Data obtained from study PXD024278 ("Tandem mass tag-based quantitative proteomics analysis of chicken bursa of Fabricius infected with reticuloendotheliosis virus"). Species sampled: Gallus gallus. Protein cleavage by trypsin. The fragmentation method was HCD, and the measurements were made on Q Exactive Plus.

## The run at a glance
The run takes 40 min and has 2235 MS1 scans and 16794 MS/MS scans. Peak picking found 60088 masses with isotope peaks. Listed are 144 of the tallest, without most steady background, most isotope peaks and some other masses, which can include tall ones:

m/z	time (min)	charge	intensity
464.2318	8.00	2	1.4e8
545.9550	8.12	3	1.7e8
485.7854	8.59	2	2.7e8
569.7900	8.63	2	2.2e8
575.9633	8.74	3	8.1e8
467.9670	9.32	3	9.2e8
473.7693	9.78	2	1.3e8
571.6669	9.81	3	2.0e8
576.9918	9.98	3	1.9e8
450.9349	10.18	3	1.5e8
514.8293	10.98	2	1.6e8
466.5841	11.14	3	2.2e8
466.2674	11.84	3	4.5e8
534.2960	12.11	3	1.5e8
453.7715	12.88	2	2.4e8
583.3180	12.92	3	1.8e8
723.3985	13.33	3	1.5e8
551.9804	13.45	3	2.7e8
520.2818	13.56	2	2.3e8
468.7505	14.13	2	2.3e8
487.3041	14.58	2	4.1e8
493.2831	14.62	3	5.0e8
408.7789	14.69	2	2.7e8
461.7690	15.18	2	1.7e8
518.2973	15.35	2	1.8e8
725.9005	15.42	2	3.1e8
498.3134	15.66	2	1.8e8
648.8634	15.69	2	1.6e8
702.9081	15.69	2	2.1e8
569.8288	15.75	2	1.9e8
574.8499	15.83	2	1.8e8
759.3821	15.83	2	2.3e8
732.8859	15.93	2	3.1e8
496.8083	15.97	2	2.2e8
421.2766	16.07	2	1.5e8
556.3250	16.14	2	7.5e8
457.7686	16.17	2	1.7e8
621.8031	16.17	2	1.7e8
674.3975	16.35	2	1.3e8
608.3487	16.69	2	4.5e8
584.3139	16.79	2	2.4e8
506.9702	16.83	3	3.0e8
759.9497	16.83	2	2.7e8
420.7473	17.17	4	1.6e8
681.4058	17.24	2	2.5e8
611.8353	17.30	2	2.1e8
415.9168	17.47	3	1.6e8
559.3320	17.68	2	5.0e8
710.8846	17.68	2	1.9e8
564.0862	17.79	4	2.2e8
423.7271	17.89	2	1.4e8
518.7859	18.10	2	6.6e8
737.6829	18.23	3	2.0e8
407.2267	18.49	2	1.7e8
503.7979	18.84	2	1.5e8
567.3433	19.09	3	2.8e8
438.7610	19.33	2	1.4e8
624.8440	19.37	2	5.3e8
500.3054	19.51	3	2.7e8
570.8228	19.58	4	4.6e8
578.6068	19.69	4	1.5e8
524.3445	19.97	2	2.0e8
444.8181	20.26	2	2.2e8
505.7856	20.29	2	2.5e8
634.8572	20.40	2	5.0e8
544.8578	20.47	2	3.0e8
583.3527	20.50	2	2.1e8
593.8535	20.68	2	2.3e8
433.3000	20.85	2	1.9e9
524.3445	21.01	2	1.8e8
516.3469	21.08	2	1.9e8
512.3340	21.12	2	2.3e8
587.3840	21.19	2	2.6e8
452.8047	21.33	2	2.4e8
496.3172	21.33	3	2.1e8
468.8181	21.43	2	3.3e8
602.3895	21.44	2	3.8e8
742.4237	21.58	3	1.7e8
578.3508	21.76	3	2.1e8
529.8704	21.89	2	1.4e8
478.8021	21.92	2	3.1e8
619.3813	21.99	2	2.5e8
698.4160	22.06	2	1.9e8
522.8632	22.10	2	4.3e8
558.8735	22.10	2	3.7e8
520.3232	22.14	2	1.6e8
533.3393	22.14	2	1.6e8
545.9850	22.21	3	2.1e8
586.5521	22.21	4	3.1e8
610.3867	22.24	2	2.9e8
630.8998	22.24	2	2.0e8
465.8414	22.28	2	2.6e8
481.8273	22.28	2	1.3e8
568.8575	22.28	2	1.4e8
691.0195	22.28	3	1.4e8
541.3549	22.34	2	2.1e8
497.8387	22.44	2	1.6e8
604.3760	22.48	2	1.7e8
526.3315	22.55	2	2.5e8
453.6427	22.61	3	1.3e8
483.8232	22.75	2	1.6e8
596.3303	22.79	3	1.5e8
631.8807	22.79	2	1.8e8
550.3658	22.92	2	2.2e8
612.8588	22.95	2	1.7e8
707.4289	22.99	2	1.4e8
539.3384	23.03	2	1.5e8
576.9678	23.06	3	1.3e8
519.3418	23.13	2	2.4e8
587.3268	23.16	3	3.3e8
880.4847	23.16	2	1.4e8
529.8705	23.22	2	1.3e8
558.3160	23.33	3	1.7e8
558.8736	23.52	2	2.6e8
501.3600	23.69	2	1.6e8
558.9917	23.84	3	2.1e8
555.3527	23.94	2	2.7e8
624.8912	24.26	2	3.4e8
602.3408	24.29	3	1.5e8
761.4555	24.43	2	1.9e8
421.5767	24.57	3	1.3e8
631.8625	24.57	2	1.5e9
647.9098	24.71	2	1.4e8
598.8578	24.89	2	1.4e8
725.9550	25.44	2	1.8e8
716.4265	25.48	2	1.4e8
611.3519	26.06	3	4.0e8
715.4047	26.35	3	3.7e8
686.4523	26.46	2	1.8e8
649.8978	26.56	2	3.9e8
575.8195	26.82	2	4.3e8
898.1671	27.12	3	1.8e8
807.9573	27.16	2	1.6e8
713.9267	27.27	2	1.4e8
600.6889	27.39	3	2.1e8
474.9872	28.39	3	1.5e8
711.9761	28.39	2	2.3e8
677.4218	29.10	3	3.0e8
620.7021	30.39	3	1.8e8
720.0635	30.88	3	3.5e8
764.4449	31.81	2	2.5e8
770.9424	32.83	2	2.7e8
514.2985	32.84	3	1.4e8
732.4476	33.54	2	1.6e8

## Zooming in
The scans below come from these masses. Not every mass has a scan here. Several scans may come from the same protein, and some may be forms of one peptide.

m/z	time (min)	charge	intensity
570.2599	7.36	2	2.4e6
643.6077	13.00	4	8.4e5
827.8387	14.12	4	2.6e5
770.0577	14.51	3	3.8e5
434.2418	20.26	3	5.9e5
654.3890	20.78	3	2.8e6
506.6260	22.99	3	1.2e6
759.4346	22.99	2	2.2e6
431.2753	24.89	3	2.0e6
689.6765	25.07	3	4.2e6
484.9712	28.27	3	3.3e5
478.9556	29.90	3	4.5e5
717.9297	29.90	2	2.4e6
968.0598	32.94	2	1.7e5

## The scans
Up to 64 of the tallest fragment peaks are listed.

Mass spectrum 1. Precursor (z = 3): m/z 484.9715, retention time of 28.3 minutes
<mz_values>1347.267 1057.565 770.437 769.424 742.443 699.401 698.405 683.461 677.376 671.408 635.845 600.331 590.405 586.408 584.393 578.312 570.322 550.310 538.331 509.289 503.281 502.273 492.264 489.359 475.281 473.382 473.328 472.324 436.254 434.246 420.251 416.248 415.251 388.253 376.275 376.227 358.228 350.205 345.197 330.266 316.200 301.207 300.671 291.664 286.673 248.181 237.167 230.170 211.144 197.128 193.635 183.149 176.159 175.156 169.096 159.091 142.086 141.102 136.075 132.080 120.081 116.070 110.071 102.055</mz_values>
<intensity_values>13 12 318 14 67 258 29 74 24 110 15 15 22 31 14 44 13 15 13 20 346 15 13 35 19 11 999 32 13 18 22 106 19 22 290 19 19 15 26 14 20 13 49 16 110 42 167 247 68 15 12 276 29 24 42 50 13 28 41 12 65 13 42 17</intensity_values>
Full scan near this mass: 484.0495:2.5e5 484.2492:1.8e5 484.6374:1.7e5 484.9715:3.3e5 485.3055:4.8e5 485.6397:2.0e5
Assigned peaks: 141.10 = internal AP-CO, 159.09 = Imm-W, 169.10 = internal AP, 183.15 = internal PL-CO, 197.13 = internal PV, 211.14 = internal PL, 230.17 = whole tag, 237.17 = y2++, 376.28 = y1, 388.25 = a1, 416.25 = b1, 473.33 = y2, 475.28 = a2, 503.28 = b2, 586.41 = y3, 600.33 = b3, 671.41 = a4, 683.46 = y4, 699.40 = b4, 742.44 = a5, 770.44 = b5
Candidates:
1) [+229.1629]-WSPVAPLPK[+229.1629] (confidence 99%)
Source protein: Kelch repeat and BTB domain containing 11 (KBTBD11, A0A8V0X7H5)

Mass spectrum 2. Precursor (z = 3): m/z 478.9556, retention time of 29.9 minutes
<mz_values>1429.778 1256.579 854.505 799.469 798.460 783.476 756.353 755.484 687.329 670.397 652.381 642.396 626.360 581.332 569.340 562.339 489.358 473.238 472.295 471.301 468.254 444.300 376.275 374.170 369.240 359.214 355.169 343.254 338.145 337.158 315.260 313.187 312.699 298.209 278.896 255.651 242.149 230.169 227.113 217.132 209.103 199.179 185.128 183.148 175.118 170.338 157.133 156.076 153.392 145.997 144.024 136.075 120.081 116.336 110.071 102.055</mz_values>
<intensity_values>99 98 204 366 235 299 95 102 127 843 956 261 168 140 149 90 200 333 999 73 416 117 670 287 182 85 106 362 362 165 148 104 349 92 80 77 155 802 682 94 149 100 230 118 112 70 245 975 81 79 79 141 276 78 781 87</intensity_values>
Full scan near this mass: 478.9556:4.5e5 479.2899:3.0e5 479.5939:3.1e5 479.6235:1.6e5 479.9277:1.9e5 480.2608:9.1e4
Assigned peaks: 102.06 = Imm-E, 110.07 = Imm-H, 156.08 = y1, 157.13 = internal LA-CO, 185.13 = internal LA, 209.10 = y2-H2O, 227.11 = y2, 230.17 = whole tag, 242.15 = internal IQ, 298.21 = internal LAI, 313.19 = internal IQA, 315.26 = a1, 337.16 = y3-H2O, 338.15 = y3-NH3, 343.25 = b1, 355.17 = y3, 444.30 = a2, 468.25 = y4, 472.30 = b2, 569.34 = b3, 581.33 = y5, 642.40 = a4, 652.38 = y6, 670.40 = b4, 755.48 = a5, 783.48 = b5, 854.51 = b6
Candidates:
1) [+229.1629]-LEPTLAIIQAH (confidence 99%)
Source protein: Monofunctional C1-tetrahydrofolate synthase, mitochondrial (MTHFD1L, A0A8V0XSP4)

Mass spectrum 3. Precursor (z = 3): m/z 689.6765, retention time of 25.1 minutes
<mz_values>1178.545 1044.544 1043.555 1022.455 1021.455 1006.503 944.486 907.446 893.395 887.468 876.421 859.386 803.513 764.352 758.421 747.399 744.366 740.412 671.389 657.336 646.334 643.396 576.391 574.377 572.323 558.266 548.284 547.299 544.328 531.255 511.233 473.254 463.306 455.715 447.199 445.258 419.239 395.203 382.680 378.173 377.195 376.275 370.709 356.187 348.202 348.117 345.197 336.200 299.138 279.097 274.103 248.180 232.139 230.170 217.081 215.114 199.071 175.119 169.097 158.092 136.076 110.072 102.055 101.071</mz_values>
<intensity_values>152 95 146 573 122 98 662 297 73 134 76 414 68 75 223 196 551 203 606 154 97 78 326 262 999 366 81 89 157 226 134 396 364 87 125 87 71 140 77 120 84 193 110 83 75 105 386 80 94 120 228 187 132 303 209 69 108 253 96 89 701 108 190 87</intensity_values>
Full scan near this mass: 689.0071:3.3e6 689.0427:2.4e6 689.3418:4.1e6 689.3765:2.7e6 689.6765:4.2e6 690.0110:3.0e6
Assigned peaks: 102.06 = Imm-E, 158.09 = y1-NH3, 175.12 = y1, 230.17 = whole tag, 377.20 = y3, 547.30 = y5, 646.33 = b4, 859.39 = b6-NH3, 876.42 = b6, 907.45 = y8, 1006.50 = y9
Candidates:
1) [+229.1629]-NSNTTENAVC[+57.0215]SLAVAMR (confidence 90%)
Source protein: Monofunctional C1-tetrahydrofolate synthase, mitochondrial (MTHFD1L, A0A8V0XSP4)

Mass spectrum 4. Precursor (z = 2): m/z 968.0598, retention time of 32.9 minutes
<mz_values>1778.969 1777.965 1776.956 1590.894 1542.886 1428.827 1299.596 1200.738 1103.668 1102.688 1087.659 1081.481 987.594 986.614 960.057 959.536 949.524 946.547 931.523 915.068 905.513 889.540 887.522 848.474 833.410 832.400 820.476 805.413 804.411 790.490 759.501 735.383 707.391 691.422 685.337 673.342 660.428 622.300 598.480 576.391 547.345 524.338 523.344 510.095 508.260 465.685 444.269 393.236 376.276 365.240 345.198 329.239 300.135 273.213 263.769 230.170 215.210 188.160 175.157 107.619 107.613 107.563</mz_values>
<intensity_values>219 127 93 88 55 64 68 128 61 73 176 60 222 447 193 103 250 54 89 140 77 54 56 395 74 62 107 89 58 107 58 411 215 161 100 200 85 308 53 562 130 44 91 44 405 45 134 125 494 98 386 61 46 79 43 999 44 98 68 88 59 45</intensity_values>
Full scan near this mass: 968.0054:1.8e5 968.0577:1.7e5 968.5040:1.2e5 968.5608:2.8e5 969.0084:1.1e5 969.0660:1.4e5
Assigned peaks: 230.17 = whole tag, 365.24 = a1, 376.28 = y1, 393.24 = b1, 508.26 = b2, 576.39 = y3, 622.30 = b3, 691.42 = y4, 707.39 = a4, 735.38 = b4, 790.49 = y5, 820.48 = a5, 848.47 = b5, 889.54 = y6, 931.52 = b6-H2O, 949.52 = b6, 959.54 = precursor-NH3++, 986.61 = y7, 1087.66 = y8, 1200.74 = y9, 1542.89 = y12
Candidates:
1) [+229.1629]-YDNLITPVVDSLK[+229.1629] (confidence 99%)
Source protein: THO complex subunit 2 (THOC2, A0A3S5ZP33)

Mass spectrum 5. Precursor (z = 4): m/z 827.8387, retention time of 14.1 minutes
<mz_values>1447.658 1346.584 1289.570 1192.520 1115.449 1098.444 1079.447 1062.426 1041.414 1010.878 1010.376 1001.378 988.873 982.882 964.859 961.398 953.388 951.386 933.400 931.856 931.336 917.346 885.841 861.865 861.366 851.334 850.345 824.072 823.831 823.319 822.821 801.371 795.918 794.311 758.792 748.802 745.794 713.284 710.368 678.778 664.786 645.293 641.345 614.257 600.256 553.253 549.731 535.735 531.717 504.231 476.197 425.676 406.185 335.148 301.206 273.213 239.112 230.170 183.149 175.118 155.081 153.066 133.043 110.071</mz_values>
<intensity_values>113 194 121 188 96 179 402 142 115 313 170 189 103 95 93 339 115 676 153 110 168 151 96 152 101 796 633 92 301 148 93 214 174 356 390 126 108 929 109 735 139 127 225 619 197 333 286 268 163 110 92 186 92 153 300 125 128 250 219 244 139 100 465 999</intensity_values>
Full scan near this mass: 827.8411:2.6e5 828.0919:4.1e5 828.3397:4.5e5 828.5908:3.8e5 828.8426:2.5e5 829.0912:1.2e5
Assigned peaks: 110.07 = Imm-H, 133.04 = Imm-C(cam), 155.08 = internal GP, 175.12 = y1, 230.17 = whole tag, 239.11 = internal TH, 273.21 = a1, 301.21 = b1, 335.15 = y2, 406.19 = y3, 425.68 = y6++, 476.20 = y7++, 531.72 = y8-NH3++, 549.73 = b7++, 553.25 = y4, 614.26 = b8++, 641.35 = b4, 645.29 = y10++, 678.78 = b9++, 713.28 = y5, 758.79 = b10++, 794.31 = b11++, 801.37 = b5, 822.82 = b12++, 823.32 = b12++ M+1, 850.35 = y6, 851.33 = b13++, 861.37 = y15++, 861.87 = y15++ M+1, 931.34 = b14++, 951.39 = y7, 961.40 = b6, 1001.38 = b16-H2O++, 1010.38 = b16++, 1010.88 = b16++ M+1, 1041.41 = y18++, 1062.43 = y8-NH3, 1079.45 = y8, 1115.45 = b18++, 1192.52 = y9, 1289.57 = y10, 1346.58 = y11, 1447.66 = y12
Candidates:
1) [+229.1629]-APNEC[+57.0215]C[+57.0215]HEEC[+57.0215]AGGC[+57.0215]TGPLQTHC[+57.0215]FAC[+57.0215]R (confidence 99%)
Source protein: Receptor protein-tyrosine kinase (erbB3, Q2HZD7)

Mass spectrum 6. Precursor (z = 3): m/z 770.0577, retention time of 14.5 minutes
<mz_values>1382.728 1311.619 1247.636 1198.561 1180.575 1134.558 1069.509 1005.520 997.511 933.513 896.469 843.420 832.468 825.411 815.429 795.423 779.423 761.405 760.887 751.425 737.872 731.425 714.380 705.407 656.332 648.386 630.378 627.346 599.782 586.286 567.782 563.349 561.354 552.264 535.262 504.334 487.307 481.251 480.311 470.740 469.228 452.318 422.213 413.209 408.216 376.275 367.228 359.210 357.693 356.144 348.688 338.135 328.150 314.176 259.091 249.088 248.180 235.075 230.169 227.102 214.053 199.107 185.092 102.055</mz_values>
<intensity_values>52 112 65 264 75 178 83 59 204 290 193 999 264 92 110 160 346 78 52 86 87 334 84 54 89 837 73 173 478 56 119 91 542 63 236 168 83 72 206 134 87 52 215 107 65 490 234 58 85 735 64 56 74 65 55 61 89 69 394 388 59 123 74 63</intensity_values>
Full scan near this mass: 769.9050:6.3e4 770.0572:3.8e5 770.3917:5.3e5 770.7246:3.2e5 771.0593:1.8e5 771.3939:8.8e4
Assigned peaks: 102.06 = Imm-E, 199.11 = internal EP-CO, 227.10 = internal EP, 230.17 = whole tag, 235.08 = internal M[+15.9949]S, 249.09 = internal TM[+15.9949], 259.09 = internal EE, 314.18 = b3++, 338.14 = internal EPE-H2O, 348.69 = b4-H2O++, 356.14 = internal EPE, 357.69 = b4++, 367.23 = b1, 376.28 = y1, 413.21 = b5-H2O++, 422.21 = b5++, 452.32 = a2, 469.23 = internal PEEI, 470.74 = b6++, 480.31 = b2, 487.31 = y2-NH3, 504.33 = y2, 535.26 = b7++, 561.35 = y3, 563.35 = b3-CH4SO, 599.78 = b8++, 627.35 = b3, 630.38 = y4-H2O, 648.39 = y4, 714.38 = b4, 731.43 = y5-CH4SO, 779.42 = b5-CH4SO, 795.42 = y5, 815.43 = a5, 825.41 = b5-H2O, 832.47 = y6-CH4SO, 843.42 = b5, 896.47 = y6, 933.51 = y7-CH4SO, 997.51 = y7, 1005.52 = b7-CH4SO, 1069.51 = b7, 1134.56 = b8-CH4SO, 1198.56 = b8, 1247.64 = b9-CH4SO
Candidates:
1) [+229.1629]-HIM[+15.9949]SEPEEITTM[+15.9949]SGQK[+229.1629] (confidence 99%)
Source protein: Cleavage and polyadenylation specificity factor subunit 3 (CPSF3, A0A8V0XIQ7)

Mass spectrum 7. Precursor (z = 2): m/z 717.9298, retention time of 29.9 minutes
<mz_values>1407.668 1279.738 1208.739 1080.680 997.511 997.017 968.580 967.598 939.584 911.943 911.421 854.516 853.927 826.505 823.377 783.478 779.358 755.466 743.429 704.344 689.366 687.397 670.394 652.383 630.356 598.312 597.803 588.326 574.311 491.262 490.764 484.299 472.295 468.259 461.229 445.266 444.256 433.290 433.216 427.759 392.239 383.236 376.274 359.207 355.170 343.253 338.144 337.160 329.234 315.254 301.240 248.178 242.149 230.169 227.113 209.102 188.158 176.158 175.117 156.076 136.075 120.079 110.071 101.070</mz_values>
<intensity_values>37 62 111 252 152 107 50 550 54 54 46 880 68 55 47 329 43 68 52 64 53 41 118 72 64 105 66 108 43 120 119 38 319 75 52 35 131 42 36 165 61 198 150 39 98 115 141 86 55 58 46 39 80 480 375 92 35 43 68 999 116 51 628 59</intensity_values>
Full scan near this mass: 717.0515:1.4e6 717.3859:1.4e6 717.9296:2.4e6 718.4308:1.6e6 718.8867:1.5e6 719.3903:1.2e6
The same neutral mass as scan 2, in a different charge state and at about the same time. Recurring here: that scan's b2, b4, b5, b6, y1, y2, y3 and y4.
Assigned peaks: 101.07 = Imm-Q, 110.07 = Imm-H, 156.08 = y1, 209.10 = y2-H2O, 227.11 = y2, 230.17 = whole tag, 242.15 = internal IQ, 315.25 = a1, 337.16 = y3-H2O, 338.14 = y3-NH3, 343.25 = b1, 355.17 = y3, 383.24 = y7++, 468.26 = y4, 472.30 = b2, 670.39 = b4, 783.48 = b5, 854.52 = b6, 967.60 = b7, 1080.68 = b8, 1208.74 = b9
Candidates:
1) [+229.1629]-LEPTLAIIQAH (confidence 99%)
Source protein: Monofunctional C1-tetrahydrofolate synthase, mitochondrial (MTHFD1L, A0A8V0XSP4)

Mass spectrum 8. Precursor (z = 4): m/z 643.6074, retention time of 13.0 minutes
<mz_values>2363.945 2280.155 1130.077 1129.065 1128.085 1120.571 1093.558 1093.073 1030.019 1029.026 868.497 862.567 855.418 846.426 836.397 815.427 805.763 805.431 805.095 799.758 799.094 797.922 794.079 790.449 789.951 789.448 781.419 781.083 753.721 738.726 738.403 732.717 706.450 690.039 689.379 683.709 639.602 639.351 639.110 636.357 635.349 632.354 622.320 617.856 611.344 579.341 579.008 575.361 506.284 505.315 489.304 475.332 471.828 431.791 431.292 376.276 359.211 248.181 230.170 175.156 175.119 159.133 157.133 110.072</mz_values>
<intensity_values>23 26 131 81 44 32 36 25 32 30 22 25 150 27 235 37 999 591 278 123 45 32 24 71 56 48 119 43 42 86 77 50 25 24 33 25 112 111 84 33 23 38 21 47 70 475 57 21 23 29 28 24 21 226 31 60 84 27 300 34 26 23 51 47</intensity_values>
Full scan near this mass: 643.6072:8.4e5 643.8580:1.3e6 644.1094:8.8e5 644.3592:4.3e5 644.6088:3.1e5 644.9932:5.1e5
Assigned peaks: 230.17 = whole tag, 359.21 = b1, 376.28 = y1, 431.79 = y3++, 489.30 = y4++, 505.32 = y2, 506.28 = b2, 579.34 = y9+++, 617.86 = y6++, 639.11 = precursor-H2O++++, 639.35 = precursor-NH3++++, 639.60 = precursor-NH3++++ M+1, 689.38 = y12+++, 732.72 = b13+++, 738.40 = y13+++, 836.40 = b5, 846.43 = b11-H2O++, 855.42 = b11++, 862.57 = y3, 868.50 = y9++
Candidates:
1) [+229.1629]-EFQSDGSK[+229.1629]QEDK[+229.1629]EK[+229.1629] (confidence 99%)
Source protein: THO complex subunit 2 (THOC2, A0A3S5ZP33)

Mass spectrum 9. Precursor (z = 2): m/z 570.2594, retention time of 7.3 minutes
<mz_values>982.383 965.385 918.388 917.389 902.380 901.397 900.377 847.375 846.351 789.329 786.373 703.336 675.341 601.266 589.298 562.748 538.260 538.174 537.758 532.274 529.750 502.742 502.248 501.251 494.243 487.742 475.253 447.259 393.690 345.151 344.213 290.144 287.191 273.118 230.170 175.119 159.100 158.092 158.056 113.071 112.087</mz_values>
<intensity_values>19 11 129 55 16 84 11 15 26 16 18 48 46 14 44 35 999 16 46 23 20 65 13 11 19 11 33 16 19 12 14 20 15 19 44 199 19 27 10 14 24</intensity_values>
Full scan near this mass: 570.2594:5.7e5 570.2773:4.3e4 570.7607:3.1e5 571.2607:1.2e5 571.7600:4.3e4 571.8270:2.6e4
Assigned peaks: 112.09 = Imm-R-NH3, 158.09 = y1-NH3, 175.12 = y1, 230.17 = whole tag, 273.12 = y2-NH3, 287.19 = b1, 290.14 = y2, 344.21 = b2, 447.26 = a3, 475.25 = b3, 532.27 = b4, 538.26 = precursor-CH4SO++, 589.30 = b5, 601.27 = y6-CH4SO, 675.34 = a6, 703.34 = b6, 786.37 = b7-CH4SO, 789.33 = y8-CH4SO, 901.40 = b8-CH4SO, 965.39 = b8
Candidates:
1) [+229.1629]-GGMGGNM[+15.9949]DR (confidence 99%)
Source protein: Myelin expression factor 2 (MYEF2, A0A8V0Z5S9)

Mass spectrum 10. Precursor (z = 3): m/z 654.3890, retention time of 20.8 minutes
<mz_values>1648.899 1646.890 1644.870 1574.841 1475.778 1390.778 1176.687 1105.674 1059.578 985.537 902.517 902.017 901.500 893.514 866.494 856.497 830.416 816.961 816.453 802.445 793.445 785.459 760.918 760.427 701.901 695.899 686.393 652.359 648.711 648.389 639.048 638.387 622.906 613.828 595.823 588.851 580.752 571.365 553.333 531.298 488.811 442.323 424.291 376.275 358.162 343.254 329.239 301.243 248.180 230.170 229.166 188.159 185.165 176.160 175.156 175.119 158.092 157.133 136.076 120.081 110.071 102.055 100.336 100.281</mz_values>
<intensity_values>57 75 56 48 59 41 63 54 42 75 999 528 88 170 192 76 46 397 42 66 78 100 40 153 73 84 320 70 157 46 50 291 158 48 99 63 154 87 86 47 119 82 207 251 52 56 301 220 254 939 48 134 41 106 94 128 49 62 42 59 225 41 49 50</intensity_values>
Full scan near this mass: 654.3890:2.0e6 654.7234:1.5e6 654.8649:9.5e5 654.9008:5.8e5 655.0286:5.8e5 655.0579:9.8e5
Assigned peaks: 102.06 = Imm-E, 230.17 = whole tag, 301.24 = a1, 329.24 = b1, 358.16 = internal LED, 376.28 = y1, 424.29 = y3++, 442.32 = b2, 488.81 = y4++, 553.33 = y5++, 571.37 = b3, 588.85 = y6++, 638.39 = y7++, 648.39 = precursor-H2O+++, 648.71 = precursor-NH3+++, 686.39 = b4, 695.90 = y8++, 760.43 = y9++, 785.46 = b5, 793.45 = b10++, 816.96 = y10++, 856.50 = b6, 985.54 = b7, 1176.69 = y6
Candidates:
1) [+229.1629]-VLEDVAEENK[+229.1629]K[+229.1629] (confidence 99%)
Source protein: Structural maintenance of chromosomes protein 6 (SMC6, E1BWW3)

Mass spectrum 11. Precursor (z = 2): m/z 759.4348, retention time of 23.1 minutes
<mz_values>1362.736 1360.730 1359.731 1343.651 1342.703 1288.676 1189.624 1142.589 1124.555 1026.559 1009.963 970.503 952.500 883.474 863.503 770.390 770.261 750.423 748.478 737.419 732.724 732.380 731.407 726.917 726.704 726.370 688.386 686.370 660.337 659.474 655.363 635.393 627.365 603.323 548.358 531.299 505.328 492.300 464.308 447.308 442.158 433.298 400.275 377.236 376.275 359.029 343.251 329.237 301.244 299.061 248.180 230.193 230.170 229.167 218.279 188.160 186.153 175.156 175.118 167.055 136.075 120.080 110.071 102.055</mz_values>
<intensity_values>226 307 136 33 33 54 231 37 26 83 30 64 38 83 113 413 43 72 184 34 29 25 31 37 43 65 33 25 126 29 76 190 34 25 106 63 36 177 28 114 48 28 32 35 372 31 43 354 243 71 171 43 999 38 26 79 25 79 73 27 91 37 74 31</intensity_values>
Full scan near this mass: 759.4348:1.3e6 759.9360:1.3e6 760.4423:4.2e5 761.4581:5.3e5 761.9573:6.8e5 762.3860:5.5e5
Assigned peaks: 136.08 = Imm-Y, 230.17 = whole tag, 301.24 = a1, 329.24 = b1, 376.28 = y1, 442.16 = internal YYD, 447.31 = y2, 464.31 = a2, 492.30 = b2, 548.36 = y3, 627.37 = a3, 635.39 = y4, 655.36 = b3, 748.48 = y5, 750.42 = precursor-H2O++, 770.39 = b4, 863.50 = y6, 883.47 = b5, 952.50 = b6-H2O, 970.50 = b6, 1026.56 = y7, 1142.59 = b8, 1189.62 = y8
Candidates:
1) [+229.1629]-VYYDISTAK[+229.1629] (confidence 99%)
Source protein: Rho-associated protein kinase 2 (ROCK2, A0A8V0XE48)

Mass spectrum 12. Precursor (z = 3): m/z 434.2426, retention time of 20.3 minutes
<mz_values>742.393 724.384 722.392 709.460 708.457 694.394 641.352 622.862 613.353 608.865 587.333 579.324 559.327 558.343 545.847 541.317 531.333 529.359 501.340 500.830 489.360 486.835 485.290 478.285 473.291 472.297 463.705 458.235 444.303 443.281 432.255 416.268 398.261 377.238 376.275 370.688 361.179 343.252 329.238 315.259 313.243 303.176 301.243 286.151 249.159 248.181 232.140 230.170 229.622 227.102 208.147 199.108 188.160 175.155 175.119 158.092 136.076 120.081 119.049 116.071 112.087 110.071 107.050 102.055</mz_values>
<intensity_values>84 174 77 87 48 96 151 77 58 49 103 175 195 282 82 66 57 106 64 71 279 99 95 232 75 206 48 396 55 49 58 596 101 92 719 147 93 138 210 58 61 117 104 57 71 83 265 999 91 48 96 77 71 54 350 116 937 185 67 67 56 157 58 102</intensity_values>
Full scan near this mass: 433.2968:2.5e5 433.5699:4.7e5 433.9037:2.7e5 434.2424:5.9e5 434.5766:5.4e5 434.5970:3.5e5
Assigned peaks: 102.06 = Imm-E, 112.09 = Imm-R-NH3, 136.08 = Imm-Y, 158.09 = y1-NH3, 175.12 = y1, 230.17 = whole tag, 286.15 = y2-NH3, 303.18 = y2, 315.26 = a1, 343.25 = b1, 416.27 = y3, 444.30 = a2, 472.30 = b2, 531.33 = a3, 541.32 = b3-H2O, 559.33 = b3, 579.32 = y4, 694.39 = a4, 722.39 = b4, 742.39 = y5
Candidates:
1) [+229.1629]-LESYYIQR (confidence 99%)
Source protein: Beta-hexosaminidase (RCJMB04_30g17, Q5ZI46)

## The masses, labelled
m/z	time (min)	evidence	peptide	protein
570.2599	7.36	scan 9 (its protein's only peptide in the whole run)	[+229.1629]-GGMGGNM[+15.9949]DR	MYEF2 (rests on one peptide)
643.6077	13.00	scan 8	[+229.1629]-EFQSDGSK[+229.1629]QEDK[+229.1629]EK[+229.1629]	THOC2
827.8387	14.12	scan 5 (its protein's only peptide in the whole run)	[+229.1629]-APNEC[+57.0215]C[+57.0215]HEEC[+57.0215]AGGC[+57.0215]TGPLQTHC[+57.0215]FAC[+57.0215]R	erbB3 (rests on one peptide)
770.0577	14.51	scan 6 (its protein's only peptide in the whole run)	[+229.1629]-HIM[+15.9949]SEPEEITTM[+15.9949]SGQK[+229.1629]	CPSF3 (rests on one peptide)
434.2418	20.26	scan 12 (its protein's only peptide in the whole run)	[+229.1629]-LESYYIQR	Beta-hexosaminidase (Q5ZI46) (rests on one peptide)
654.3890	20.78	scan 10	[+229.1629]-VLEDVAEENK[+229.1629]K[+229.1629]	SMC6
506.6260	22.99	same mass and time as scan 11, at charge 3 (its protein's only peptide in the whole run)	[+229.1629]-VYYDISTAK[+229.1629]	ROCK2 (rests on one peptide)
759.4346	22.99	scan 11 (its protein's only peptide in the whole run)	[+229.1629]-VYYDISTAK[+229.1629]	ROCK2 (rests on one peptide)
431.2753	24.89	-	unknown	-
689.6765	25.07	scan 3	[+229.1629]-NSNTTENAVC[+57.0215]SLAVAMR	MTHFD1L
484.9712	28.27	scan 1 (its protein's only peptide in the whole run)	[+229.1629]-WSPVAPLPK[+229.1629]	KBTBD11 (rests on one peptide)
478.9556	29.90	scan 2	[+229.1629]-LEPTLAIIQAH	MTHFD1L
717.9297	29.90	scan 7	[+229.1629]-LEPTLAIIQAH	MTHFD1L
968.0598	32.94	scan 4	[+229.1629]-YDNLITPVVDSLK[+229.1629]	THOC2

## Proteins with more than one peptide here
- Scans 2, 3 and 7: 2 peptides of Monofunctional C1-tetrahydrofolate synthase, mitochondrial (MTHFD1L, A0A8V0XSP4). These scans cover residues 60-70 and 271-287 of its 939 residues.
- Scans 4 and 8: 2 peptides of THO complex subunit 2 (THOC2, A0A3S5ZP33). These scans cover residues 459-472 and 587-599 of its 1593 residues.